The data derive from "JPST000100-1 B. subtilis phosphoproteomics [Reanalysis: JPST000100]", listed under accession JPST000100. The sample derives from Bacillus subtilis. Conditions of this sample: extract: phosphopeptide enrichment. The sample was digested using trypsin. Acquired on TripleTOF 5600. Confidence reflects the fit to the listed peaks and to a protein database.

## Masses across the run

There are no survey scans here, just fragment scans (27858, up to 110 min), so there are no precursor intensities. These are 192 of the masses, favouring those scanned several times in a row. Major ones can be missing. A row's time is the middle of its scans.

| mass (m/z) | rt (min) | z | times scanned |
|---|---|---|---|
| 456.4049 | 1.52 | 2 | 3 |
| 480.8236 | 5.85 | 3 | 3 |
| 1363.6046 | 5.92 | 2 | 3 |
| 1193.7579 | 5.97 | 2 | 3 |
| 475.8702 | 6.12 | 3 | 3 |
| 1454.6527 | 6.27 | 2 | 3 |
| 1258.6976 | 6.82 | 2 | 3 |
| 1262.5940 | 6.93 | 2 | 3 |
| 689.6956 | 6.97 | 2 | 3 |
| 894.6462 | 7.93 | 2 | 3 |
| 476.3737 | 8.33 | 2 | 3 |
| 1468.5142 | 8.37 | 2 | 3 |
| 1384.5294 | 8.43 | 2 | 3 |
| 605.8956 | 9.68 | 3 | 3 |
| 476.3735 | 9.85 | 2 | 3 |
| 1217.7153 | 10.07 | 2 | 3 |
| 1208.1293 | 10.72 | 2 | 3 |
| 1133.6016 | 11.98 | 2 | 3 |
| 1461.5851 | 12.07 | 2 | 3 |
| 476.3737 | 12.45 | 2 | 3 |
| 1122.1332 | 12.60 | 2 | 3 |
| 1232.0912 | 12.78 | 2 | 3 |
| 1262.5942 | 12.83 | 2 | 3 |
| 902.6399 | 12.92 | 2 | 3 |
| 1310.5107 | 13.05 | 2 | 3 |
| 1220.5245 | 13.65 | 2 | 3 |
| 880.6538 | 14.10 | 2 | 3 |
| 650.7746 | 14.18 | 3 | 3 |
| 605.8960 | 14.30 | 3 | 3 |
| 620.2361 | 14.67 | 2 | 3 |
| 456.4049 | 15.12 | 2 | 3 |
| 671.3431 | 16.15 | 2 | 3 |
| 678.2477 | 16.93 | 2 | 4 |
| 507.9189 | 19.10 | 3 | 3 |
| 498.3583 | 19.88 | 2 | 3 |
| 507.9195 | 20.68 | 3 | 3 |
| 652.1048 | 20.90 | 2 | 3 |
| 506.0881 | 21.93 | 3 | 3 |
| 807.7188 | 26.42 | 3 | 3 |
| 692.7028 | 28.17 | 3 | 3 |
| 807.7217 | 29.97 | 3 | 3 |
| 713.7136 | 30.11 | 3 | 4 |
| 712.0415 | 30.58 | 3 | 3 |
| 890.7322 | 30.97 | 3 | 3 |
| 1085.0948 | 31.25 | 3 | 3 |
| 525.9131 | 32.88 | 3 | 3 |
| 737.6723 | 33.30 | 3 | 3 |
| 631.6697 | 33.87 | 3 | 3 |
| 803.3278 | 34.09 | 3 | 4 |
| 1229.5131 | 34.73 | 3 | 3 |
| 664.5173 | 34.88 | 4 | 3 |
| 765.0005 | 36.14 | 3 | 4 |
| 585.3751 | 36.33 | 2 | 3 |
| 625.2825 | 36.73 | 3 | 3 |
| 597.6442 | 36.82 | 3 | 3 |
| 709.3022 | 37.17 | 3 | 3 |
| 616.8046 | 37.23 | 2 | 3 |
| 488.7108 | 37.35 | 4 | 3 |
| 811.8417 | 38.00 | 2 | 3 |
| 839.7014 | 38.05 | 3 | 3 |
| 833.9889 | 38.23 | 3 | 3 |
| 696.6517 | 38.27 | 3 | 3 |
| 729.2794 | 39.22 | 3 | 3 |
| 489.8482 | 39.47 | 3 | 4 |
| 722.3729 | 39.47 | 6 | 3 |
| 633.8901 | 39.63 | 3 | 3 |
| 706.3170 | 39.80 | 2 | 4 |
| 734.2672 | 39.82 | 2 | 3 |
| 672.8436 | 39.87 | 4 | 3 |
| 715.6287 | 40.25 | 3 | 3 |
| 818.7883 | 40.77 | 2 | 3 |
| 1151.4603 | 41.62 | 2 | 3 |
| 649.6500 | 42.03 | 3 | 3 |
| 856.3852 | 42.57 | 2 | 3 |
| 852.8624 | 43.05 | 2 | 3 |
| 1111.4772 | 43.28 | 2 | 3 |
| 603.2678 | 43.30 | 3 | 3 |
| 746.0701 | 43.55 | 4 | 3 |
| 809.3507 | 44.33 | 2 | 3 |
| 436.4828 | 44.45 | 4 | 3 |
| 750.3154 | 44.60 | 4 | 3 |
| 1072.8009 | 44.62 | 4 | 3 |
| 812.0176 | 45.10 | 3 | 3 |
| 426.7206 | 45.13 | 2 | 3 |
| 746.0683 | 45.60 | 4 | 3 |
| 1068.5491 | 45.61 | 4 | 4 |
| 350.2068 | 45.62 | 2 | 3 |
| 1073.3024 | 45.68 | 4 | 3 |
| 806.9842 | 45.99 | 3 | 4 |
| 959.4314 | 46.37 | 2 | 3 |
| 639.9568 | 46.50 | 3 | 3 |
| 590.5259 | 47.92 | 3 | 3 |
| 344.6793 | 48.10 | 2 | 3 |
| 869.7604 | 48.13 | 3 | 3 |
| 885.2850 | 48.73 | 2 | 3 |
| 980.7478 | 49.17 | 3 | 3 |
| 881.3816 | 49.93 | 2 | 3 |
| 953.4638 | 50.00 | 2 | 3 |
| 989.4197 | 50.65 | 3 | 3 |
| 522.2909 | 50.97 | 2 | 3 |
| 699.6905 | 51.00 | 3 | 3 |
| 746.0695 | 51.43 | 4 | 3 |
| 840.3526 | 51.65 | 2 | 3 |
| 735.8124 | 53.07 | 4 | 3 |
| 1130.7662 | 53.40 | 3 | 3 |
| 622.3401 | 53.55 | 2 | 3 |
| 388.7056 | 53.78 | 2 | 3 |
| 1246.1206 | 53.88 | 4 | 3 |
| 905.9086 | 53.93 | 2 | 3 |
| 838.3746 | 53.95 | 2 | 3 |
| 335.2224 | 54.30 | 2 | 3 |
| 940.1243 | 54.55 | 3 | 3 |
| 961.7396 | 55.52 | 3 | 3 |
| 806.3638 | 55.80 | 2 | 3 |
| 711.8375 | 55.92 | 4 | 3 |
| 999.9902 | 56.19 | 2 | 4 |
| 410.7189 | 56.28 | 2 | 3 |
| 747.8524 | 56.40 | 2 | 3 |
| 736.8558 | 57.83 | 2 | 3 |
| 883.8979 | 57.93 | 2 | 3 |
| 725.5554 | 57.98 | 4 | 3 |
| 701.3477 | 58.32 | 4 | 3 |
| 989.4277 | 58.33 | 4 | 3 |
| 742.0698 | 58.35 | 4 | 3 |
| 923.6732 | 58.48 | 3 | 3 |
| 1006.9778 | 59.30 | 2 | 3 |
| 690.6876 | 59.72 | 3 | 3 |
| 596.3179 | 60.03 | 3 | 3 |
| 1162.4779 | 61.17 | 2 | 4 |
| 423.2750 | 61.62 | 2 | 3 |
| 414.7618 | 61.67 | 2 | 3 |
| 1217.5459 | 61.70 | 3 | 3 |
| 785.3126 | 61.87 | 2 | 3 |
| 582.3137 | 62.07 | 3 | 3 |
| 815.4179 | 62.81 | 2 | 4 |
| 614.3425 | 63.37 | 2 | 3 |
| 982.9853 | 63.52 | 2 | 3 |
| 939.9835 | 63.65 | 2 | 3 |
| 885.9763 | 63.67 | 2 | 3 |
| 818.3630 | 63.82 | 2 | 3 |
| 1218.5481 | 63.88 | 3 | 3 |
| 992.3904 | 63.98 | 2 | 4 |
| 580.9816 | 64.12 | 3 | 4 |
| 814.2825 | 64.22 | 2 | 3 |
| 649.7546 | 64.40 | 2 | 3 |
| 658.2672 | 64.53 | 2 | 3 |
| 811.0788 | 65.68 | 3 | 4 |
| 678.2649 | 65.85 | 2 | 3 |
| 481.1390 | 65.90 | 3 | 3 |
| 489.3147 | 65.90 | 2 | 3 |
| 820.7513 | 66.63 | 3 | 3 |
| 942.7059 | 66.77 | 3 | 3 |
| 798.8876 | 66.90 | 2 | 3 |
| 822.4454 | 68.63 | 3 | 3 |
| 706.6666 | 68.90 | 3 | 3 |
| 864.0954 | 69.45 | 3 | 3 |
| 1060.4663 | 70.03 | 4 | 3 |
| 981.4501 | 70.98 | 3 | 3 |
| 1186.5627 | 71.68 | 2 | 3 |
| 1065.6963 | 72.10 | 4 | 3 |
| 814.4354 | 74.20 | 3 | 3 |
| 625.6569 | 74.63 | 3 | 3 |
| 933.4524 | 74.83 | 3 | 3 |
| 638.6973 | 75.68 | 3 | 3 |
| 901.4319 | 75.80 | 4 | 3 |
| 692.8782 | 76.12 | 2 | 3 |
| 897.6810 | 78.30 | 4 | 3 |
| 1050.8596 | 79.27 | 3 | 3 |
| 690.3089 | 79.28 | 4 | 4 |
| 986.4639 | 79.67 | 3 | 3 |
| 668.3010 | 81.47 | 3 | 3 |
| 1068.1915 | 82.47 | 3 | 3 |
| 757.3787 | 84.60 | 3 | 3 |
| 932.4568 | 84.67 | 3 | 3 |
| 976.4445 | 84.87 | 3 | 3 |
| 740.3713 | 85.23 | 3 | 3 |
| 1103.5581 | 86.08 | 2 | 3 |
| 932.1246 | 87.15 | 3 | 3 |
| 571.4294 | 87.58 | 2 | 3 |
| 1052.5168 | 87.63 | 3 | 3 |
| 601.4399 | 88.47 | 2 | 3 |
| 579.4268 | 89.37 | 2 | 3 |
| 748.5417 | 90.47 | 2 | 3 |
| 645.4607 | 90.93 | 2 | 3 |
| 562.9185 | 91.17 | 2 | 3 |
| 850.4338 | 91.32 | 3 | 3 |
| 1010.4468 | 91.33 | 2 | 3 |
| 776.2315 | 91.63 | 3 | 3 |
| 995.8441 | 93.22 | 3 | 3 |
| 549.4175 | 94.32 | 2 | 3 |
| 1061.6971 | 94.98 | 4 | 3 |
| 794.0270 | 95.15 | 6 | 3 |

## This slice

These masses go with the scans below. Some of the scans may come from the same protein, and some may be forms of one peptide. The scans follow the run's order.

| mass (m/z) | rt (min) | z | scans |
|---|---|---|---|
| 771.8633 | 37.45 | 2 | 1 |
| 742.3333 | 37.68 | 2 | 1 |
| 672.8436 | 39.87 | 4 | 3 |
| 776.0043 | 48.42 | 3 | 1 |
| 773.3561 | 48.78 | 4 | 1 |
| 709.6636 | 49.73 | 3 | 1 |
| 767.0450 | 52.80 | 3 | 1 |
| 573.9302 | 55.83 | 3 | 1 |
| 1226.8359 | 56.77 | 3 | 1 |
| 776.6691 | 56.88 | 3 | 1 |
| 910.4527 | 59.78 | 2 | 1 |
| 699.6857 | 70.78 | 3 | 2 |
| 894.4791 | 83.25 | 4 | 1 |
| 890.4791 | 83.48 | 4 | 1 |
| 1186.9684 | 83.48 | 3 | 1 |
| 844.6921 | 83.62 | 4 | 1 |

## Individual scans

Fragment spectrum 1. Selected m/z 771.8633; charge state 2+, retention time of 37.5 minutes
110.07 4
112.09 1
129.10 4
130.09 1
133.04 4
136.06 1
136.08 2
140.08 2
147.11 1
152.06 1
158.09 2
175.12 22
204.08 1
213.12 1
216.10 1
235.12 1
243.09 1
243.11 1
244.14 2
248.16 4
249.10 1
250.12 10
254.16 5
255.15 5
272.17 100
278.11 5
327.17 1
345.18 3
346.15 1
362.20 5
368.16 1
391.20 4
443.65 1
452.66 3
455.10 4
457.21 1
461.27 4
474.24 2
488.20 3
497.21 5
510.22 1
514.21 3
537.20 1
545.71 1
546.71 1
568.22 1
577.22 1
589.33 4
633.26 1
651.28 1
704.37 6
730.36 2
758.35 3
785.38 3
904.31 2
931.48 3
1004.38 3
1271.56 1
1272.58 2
Fragment assignments: no assignments
Top candidate: no peptide assigned

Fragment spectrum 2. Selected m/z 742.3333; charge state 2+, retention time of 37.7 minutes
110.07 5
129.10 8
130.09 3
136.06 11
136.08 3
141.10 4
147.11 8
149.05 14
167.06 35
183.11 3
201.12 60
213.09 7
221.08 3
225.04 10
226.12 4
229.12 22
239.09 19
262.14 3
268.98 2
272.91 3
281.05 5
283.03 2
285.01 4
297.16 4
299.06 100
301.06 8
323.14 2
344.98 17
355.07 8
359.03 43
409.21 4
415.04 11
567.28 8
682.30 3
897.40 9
Fragment assignments: no assignments
Top candidate: no reliable match

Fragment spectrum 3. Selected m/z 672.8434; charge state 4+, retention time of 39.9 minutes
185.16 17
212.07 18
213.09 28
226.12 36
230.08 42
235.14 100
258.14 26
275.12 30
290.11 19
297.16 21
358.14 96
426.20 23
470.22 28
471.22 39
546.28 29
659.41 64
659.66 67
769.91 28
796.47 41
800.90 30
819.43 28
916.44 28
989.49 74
Fragment assignments:
m/z 212.07: b2-H2O
m/z 213.09: internal PD
m/z 230.08: b2
m/z 258.14: y2-NH3
m/z 275.12: internal HH
m/z 358.14: b3
m/z 470.22: internal KPDE
m/z 471.22: b4
m/z 659.41: y6
m/z 659.66: y17(3+)
m/z 796.47: y7
Top candidate: DNQLLKPDEPGHHHHHHGTLLQK
Est. probability: 90%
From: UPF0718 protein YcgR (ycgR, P94395)

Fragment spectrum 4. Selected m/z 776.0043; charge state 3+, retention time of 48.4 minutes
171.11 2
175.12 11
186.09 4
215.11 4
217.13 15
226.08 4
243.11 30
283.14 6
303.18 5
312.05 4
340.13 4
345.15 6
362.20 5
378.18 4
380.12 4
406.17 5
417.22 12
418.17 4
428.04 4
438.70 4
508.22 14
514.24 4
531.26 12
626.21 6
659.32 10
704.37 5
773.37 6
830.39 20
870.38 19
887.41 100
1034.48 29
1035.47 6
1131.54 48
Fragment assignments:
m/z 175.12: y1
m/z 186.09: internal GQ
m/z 215.11: a3
m/z 226.08: b3-NH3
m/z 243.11: b3
m/z 303.18: y2
m/z 378.18: a4
m/z 406.17: b4
m/z 417.22: y3
m/z 514.24: y4-NH3
m/z 531.26: y4
m/z 659.32: y5
m/z 773.37: y6
m/z 830.39: y7
m/z 870.38: y8-NH3
m/z 887.41: y8
m/z 1034.48: y9
m/z 1131.54: y10
Top candidate: GGQYFGGGQNDNPFGGNQNNQR
Est. probability: 99%
From: Single-stranded DNA-binding protein A (ssbA, P37455)

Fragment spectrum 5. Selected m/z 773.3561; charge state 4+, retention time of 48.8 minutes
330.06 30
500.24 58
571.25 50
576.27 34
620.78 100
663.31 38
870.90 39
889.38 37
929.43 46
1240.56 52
Fragment assignments:
m/z 500.24: y5
m/z 571.25: b10(2+)
m/z 620.78: b11(2+)
m/z 663.31: y6
m/z 889.38: b8
m/z 1240.56: b11
Top candidate: KGAEHDNHHDVPVSTDPFSQEVYHGISS as its M+1 isotope
Est. probability: 60%
From: Cytochrome bd ubiquinol oxidase subunit 1 (cydA, P94364), if the peptide is right

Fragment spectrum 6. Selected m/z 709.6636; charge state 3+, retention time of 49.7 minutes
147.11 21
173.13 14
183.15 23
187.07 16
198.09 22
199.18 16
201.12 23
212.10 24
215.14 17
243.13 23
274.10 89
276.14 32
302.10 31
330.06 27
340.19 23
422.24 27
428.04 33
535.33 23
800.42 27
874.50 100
Fragment assignments: no assignments
Top candidate: unidentified

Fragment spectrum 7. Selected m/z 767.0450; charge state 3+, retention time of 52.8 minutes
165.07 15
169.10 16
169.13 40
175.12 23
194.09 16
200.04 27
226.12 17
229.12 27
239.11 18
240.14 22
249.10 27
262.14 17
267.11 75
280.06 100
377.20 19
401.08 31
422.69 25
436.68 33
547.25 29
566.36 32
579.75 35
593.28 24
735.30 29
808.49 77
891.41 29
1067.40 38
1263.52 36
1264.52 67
Fragment assignments:
m/z 226.12: b2-NH3
m/z 377.20: y3
m/z 566.36: b5
m/z 593.28: y5
m/z 808.49: b7
m/z 1067.40: y9
m/z 1263.52: y11
Top candidate: NKPILLEVEPVDEDDTDTEK
Est. probability: 90%
From: Putative acetyltransferase YjbC (yjbC, O31601)

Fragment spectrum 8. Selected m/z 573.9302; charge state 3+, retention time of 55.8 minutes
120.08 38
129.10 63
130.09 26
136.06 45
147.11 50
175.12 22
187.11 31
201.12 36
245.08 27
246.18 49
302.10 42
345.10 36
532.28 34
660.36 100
Fragment assignments:
m/z 129.10: y1-H2O
m/z 130.09: y1-NH3
m/z 147.11: y1
m/z 245.08: internal DE
m/z 246.18: y2
m/z 302.10: internal DEG
m/z 345.10: b4
m/z 660.36: y6
Top candidate: DGGDC[+57.0215]ELVDVDEGIVK
Est. probability: 90%
From: Putative nitrogen fixation protein YutI (yutI, O32119)

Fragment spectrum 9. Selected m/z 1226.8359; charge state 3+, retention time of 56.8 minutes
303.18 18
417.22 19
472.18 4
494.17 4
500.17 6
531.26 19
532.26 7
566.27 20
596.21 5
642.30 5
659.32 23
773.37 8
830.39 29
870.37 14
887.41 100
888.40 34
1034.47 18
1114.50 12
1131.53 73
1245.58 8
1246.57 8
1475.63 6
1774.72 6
Fragment assignments:
m/z 303.18: y2
m/z 417.22: y3
m/z 472.18: internal QNDN
m/z 500.17: b7-H2O
m/z 531.26: y4
m/z 566.27: y10(2+)
m/z 642.30: y5-NH3
m/z 659.32: y5
m/z 773.37: y6
m/z 830.39: y7
m/z 870.37: y8-NH3
m/z 887.41: y8
m/z 1034.47: y9
m/z 1114.50: y10-NH3
m/z 1131.53: y10
m/z 1245.58: y11
Top candidate: N[+0.9840]GGGSGSGGYNEGNSGGGQYFGGGQNDNPFGGNQNNQR
Est. probability: 30%
Other candidates: NGGGSGSGGYNEGNSGGGQYFGGGQN[+0.9840]DNPFGGNQNNQR [30%]; NGGGSGSGGYNEGNSGGGQYFGGGQNDN[+0.9840]PFGGNQNNQR [15%]; NGGGSGSGGYNEGNSGGGQYFGGGQNDNPFGGNQNNQR as its M+1 isotope [10%]
From: Single-stranded DNA-binding protein A (ssbA, P37455)

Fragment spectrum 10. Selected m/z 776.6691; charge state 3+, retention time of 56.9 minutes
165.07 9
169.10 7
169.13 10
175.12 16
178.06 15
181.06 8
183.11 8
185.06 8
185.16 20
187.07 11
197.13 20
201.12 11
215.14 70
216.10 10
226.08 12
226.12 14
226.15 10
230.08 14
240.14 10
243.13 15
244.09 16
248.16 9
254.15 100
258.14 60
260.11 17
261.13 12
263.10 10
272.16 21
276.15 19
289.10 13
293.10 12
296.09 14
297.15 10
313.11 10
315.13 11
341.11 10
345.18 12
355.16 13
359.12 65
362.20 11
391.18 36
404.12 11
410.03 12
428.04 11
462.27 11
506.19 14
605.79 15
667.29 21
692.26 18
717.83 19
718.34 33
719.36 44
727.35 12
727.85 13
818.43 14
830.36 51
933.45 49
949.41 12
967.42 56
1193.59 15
Fragment assignments:
m/z 254.15: b3-H2O
m/z 258.14: y2-H2O
m/z 272.16: b3
m/z 276.15: y2
m/z 315.13: internal NEA
m/z 391.18: y3
m/z 404.12: internal C[+57.0215]QD
m/z 667.29: y5
m/z 830.36: y6
m/z 949.41: y7-H2O
m/z 967.42: y7
Top candidate: GTIVC[+57.0215]QDC[+57.0215]NEAIHYFEDEK
Est. probability: 90%
From: Uncharacterized protein YkzW (ykzW, C0H410)

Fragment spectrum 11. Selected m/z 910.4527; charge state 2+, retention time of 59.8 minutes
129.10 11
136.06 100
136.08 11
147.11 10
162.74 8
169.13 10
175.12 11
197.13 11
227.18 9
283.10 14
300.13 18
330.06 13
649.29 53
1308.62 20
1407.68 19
Fragment assignments:
m/z 175.12: y1
m/z 283.10: b3-NH3
m/z 300.13: b3
m/z 649.29: y6
m/z 1308.62: y13
m/z 1407.68: y14
Top candidate: GNQIVGAVLFGDSSEGNR
Est. probability: 90%
From: Nitrite reductase [NAD(P)H] (nasD, P42435)

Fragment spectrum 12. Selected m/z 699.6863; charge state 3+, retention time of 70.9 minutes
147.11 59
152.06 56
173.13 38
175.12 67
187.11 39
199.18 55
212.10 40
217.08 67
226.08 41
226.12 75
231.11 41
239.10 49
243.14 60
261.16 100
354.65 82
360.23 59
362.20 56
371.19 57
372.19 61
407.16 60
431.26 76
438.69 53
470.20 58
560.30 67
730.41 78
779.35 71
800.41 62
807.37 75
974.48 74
Fragment assignments:
m/z 147.11: y1
m/z 261.16: y2
m/z 360.23: y3
m/z 362.20: a3
m/z 371.19: internal GLEA
m/z 372.19: b3-H2O
m/z 407.16: internal ENY
m/z 431.26: y4
m/z 560.30: y5
m/z 730.41: y7
m/z 974.48: y9
Top candidate: EFLENYLLTDEGLEAVNK
Est. probability: 90%
From: Maltose/maltodextrin-binding periplasmic protein (malE, P0AEX9, Escherichia coli)

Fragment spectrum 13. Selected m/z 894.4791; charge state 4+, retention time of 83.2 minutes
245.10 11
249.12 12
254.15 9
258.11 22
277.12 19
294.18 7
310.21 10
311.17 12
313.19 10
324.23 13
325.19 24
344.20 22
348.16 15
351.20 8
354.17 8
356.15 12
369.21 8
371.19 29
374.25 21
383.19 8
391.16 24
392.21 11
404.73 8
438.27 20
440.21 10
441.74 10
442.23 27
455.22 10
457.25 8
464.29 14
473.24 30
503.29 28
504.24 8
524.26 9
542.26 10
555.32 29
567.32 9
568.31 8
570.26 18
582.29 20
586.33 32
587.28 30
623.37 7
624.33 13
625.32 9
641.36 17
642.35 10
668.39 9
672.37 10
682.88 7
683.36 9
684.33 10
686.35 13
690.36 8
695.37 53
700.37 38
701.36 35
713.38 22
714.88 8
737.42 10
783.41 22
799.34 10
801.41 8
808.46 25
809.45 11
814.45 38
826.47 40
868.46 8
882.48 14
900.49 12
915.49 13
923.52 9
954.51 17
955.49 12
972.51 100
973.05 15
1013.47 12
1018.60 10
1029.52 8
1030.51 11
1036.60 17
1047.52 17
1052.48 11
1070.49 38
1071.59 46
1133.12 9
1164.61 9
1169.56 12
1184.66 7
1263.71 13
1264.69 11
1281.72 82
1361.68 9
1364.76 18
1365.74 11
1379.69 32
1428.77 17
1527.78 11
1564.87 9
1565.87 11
Fragment assignments:
m/z 245.10: internal M[+15.9949]P
m/z 249.12: internal FE-CO
m/z 258.11: internal QE
m/z 277.12: internal FE
m/z 310.21: internal IPV
m/z 313.19: internal ALQ
m/z 324.23: internal PLI
m/z 344.20: internal PVF
m/z 348.16: internal TVM[+15.9949]
m/z 369.21: internal LSAP
m/z 371.19: internal LQE
m/z 374.25: y3
m/z 391.16: internal FEN
m/z 442.23: internal ALQE
m/z 457.25: internal VM[+15.9949]PL
m/z 473.24: internal PVFE
m/z 503.29: y4
m/z 555.32: b5
m/z 586.33: y5-H3PO4
m/z 641.36: y12-H3PO4(2+)
m/z 668.39: b6
m/z 690.36: y12(2+)
m/z 700.37: internal PVFENI
m/z 701.36: y6-H3PO4
m/z 714.88: y13-H3PO4(2+)
m/z 737.42: b7-H2O
m/z 799.34: y6
m/z 808.46: b8-H2O
m/z 809.45: b8-NH3
m/z 814.45: y7-H3PO4
m/z 826.47: b8
m/z 915.49: y8-H3PO4
m/z 923.52: b9
m/z 972.51: y9-H3PO4
m/z 1013.47: y8
m/z 1018.60: b10-H2O
m/z 1036.60: b10
m/z 1052.48: y9-H2O
m/z 1070.49: y9
m/z 1071.59: y10-H3PO4
m/z 1164.61: y21-H3PO4(2+)
m/z 1169.56: y10
m/z 1184.66: y11-H3PO4
m/z 1281.72: y12-H3PO4
m/z 1361.68: y12-H2O
m/z 1379.69: y12
m/z 1428.77: y13-H3PO4
Top candidate: IALQELSAPLIPVFENITVM[+15.9949]PLVGTIDT[+79.9663]ERAK
Est. probability: 95%
From: RsbT co-antagonist protein RsbRA (rsbRA, P42409)

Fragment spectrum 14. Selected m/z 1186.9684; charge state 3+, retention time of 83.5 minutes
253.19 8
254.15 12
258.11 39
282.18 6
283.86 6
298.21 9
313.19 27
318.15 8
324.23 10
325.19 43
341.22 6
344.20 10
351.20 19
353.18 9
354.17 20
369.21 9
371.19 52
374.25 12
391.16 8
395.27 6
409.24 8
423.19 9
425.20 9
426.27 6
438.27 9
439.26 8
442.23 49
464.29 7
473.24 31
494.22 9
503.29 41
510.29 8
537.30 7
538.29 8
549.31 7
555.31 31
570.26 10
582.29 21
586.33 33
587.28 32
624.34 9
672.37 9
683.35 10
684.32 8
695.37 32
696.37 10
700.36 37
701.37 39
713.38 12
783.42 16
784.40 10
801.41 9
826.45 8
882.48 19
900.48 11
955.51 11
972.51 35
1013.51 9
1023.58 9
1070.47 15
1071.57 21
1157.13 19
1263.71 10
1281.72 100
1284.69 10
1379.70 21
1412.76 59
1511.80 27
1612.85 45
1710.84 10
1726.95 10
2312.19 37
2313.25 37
Compared with scan 13, this peptide measures about 16.00 Da lighter. Recurring here: scan 13's b5, b8, y3, y4, y9 and y12.
Fragment assignments:
m/z 258.11: internal QE
m/z 282.18: internal APL
m/z 298.21: b3
m/z 313.19: internal ALQ
m/z 324.23: internal PLI
m/z 344.20: internal PVF
m/z 353.18: internal LQE-H2O
m/z 369.21: internal LSAP
m/z 371.19: internal LQE
m/z 374.25: y3
m/z 391.16: y6-H2O(2+)
m/z 395.27: internal APLI
m/z 409.24: b4-NH3
m/z 426.27: b4
m/z 442.23: internal ALQE
m/z 473.24: internal PVFE
m/z 503.29: y4
m/z 537.30: b5-H2O
m/z 538.29: b5-NH3
m/z 555.31: b5
m/z 586.33: y5-H3PO4
m/z 587.28: internal PVFEN
m/z 684.32: y5
m/z 700.36: internal PVFENI
m/z 701.37: y6-H3PO4
m/z 826.45: b8
m/z 972.51: y9-H3PO4
m/z 1070.47: y9
m/z 1071.57: y10-H3PO4
m/z 1281.72: y12-H3PO4
m/z 1379.70: y12
m/z 1412.76: y13-H3PO4
m/z 1511.80: y14-H3PO4
m/z 1612.85: y15-H3PO4
m/z 1710.84: y15
m/z 2312.19: y21-H3PO4
Top candidate: IALQELSAPLIPVFENITVMPLVGTIDT[+79.9663]ERAK
Est. probability: 90%
From: RsbT co-antagonist protein RsbRA (rsbRA, P42409)

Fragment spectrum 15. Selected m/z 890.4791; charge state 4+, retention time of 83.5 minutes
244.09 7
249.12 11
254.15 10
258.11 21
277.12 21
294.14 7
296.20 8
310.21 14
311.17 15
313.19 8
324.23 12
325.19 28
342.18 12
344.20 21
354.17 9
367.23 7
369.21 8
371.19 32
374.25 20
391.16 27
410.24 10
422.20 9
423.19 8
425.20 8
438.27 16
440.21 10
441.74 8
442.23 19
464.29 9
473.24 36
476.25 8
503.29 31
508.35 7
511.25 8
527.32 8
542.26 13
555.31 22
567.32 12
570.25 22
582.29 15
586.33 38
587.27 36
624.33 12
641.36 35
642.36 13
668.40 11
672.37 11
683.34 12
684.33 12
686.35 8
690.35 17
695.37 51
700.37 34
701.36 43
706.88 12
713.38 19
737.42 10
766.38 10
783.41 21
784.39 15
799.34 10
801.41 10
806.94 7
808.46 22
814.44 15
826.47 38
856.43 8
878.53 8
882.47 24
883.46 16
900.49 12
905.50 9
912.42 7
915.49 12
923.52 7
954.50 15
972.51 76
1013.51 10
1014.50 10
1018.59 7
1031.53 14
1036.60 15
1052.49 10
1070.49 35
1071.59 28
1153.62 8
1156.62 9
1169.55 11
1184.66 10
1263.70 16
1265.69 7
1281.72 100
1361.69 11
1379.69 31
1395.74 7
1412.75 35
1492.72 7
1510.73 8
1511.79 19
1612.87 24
The same neutral mass as scan 14, at another charge and at about the same time. The peaks in common include scan 14's b5, b8, y3, y4, y9 and y12.
Fragment assignments:
m/z 244.09: internal EN
m/z 249.12: internal FE-CO
m/z 258.11: internal QE
m/z 277.12: internal FE
m/z 310.21: internal IPV
m/z 313.19: internal ALQ
m/z 324.23: internal PLI
m/z 342.18: internal MPL
m/z 344.20: internal PVF
m/z 367.23: internal PLVG
m/z 369.21: internal LSAP
m/z 371.19: internal LQE
m/z 374.25: y3
m/z 391.16: y6-H2O(2+)
m/z 473.24: internal PVFE
m/z 503.29: y4
m/z 527.32: a5
m/z 555.31: b5
m/z 586.33: y5-H3PO4
m/z 641.36: y12-H3PO4(2+)
m/z 668.40: b6
m/z 690.35: y12(2+)
m/z 700.37: internal PVFENI
m/z 701.36: y6-H3PO4
m/z 706.88: y13-H3PO4(2+)
m/z 737.42: b7-H2O
m/z 799.34: y6
m/z 806.94: y15-H3PO4(2+)
m/z 808.46: b8-H2O
m/z 814.44: y7-H3PO4
m/z 826.47: b8
m/z 905.50: b9-H2O
m/z 912.42: y7
m/z 915.49: y8-H3PO4
m/z 923.52: b9
m/z 972.51: y9-H3PO4
m/z 1018.59: b10-H2O
m/z 1036.60: b10
m/z 1052.49: y9-H2O
m/z 1070.49: y9
m/z 1071.59: y10-H3PO4
m/z 1156.62: y21-H3PO4(2+)
m/z 1169.55: y10
m/z 1184.66: y11-H3PO4
m/z 1281.72: y12-H3PO4
m/z 1361.69: y12-H2O
m/z 1379.69: y12
m/z 1412.75: y13-H3PO4
m/z 1492.72: y13-H2O
m/z 1510.73: y13
m/z 1612.87: y15-H3PO4
Top candidate: IALQELSAPLIPVFENITVMPLVGTIDT[+79.9663]ERAK
Est. probability: 98%
From: RsbT co-antagonist protein RsbRA (rsbRA, P42409)

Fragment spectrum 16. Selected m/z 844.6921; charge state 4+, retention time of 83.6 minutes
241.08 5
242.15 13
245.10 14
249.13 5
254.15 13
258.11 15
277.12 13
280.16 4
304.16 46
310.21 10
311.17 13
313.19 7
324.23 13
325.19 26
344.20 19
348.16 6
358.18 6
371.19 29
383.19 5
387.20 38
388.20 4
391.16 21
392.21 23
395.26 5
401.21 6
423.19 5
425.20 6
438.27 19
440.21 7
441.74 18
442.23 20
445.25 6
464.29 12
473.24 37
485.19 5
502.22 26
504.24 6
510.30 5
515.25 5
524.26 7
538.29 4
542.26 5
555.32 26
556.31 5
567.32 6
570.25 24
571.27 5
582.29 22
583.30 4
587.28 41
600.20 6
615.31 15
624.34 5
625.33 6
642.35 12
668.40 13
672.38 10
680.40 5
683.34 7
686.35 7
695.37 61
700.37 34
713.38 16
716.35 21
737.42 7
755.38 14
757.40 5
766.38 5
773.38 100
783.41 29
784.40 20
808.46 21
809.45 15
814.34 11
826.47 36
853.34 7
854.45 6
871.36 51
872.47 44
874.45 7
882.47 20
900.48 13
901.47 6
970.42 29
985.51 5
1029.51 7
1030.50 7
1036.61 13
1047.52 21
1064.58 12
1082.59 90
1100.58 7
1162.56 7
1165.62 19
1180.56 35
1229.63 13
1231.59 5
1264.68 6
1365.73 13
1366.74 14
Compared with scan 13, the neutral mass is about 199.15 Da lighter. Shared peaks include that scan's b5, b6, b8 and b10. Shifted by that mass: scan 13's y6 to 600.20 (y4 here), y8 to 814.34 (y6 here), y9 to 871.36 (y7 here), y10 to 970.42 (y8 here), y12 to 1180.56 (y10 here).
Fragment assignments:
m/z 304.16: y2
m/z 310.21: internal IPV
m/z 313.19: internal ALQ
m/z 324.23: internal PLI
m/z 344.20: internal PVF
m/z 348.16: internal TVM[+15.9949]
m/z 358.18: internal M[+15.9949]PL
m/z 371.19: internal LQE
m/z 387.20: y3-H3PO4
m/z 391.16: internal FEN
m/z 395.26: internal APLI
m/z 442.23: internal ALQE
m/z 473.24: internal PVFE
m/z 502.22: y4-H3PO4
m/z 538.29: b5-NH3
m/z 542.26: y9(2+)
m/z 555.32: b5
m/z 587.28: internal PVFEN
m/z 600.20: y4
m/z 615.31: y5-H3PO4
m/z 668.40: b6
m/z 700.37: internal PVFENI
m/z 716.35: y6-H3PO4
m/z 737.42: b7-H2O
m/z 773.38: y7-H3PO4
m/z 808.46: b8-H2O
m/z 814.34: y6
m/z 826.47: b8
m/z 853.34: y7-H2O
m/z 871.36: y7
m/z 970.42: y8
m/z 1036.61: b10
m/z 1082.59: y10-H3PO4
m/z 1162.56: y10-H2O
m/z 1180.56: y10
m/z 1229.63: y11-H3PO4
Top candidate: IALQELSAPLIPVFENITVM[+15.9949]PLVGTIDT[+79.9663]ER
Est. probability: 90%
From: RsbT co-antagonist protein RsbRA (rsbRA, P42409)

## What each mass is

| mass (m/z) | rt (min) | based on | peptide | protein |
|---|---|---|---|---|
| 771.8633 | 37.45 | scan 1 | no label | - |
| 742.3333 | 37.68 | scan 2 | no label | - |
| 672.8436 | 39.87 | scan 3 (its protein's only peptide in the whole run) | DNQLLKPDEPGHHHHHHGTLLQK | ycgR (rests on one peptide) |
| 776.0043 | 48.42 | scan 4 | GGQYFGGGQNDNPFGGNQNNQR | ssbA |
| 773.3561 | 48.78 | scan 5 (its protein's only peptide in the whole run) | KGAEHDNHHDVPVSTDPFSQEVYHGISS as its M+1 isotope (uncertain) | cydA, if the peptide is right (rests on one peptide) |
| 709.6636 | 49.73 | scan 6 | no label | - |
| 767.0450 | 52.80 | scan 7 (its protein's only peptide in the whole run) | NKPILLEVEPVDEDDTDTEK | yjbC (rests on one peptide) |
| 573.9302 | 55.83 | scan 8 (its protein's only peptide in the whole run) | DGGDC[+57.0215]ELVDVDEGIVK | yutI (rests on one peptide) |
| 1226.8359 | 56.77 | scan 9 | N[+0.9840]GGGSGSGGYNEGNSGGGQYFGGGQNDNPFGGNQNNQR (modification uncertain) | ssbA |
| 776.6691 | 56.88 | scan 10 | GTIVC[+57.0215]QDC[+57.0215]NEAIHYFEDEK | ykzW |
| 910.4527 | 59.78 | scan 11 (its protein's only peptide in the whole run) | GNQIVGAVLFGDSSEGNR | nasD (rests on one peptide) |
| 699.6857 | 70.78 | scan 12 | EFLENYLLTDEGLEAVNK | malE |
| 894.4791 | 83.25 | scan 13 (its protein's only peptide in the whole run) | IALQELSAPLIPVFENITVM[+15.9949]PLVGTIDT[+79.9663]ERAK | rsbRA (rests on one peptide) |
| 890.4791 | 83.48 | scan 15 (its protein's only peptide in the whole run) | IALQELSAPLIPVFENITVMPLVGTIDT[+79.9663]ERAK | rsbRA (rests on one peptide) |
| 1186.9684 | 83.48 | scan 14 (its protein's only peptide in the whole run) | IALQELSAPLIPVFENITVMPLVGTIDT[+79.9663]ERAK | rsbRA (rests on one peptide) |
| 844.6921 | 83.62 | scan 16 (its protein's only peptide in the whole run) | IALQELSAPLIPVFENITVM[+15.9949]PLVGTIDT[+79.9663]ER | rsbRA (rests on one peptide) |

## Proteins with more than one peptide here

- Scans 4 and 9: 2 peptides of Single-stranded DNA-binding protein A (ssbA, P37455). These scans cover residues 107-144 of its 172 residues.
- Scans 13, 14, 15 and 16: 2 peptides of RsbT co-antagonist protein RsbRA (rsbRA, P42409). These scans cover residues 144-175 of its 274 residues.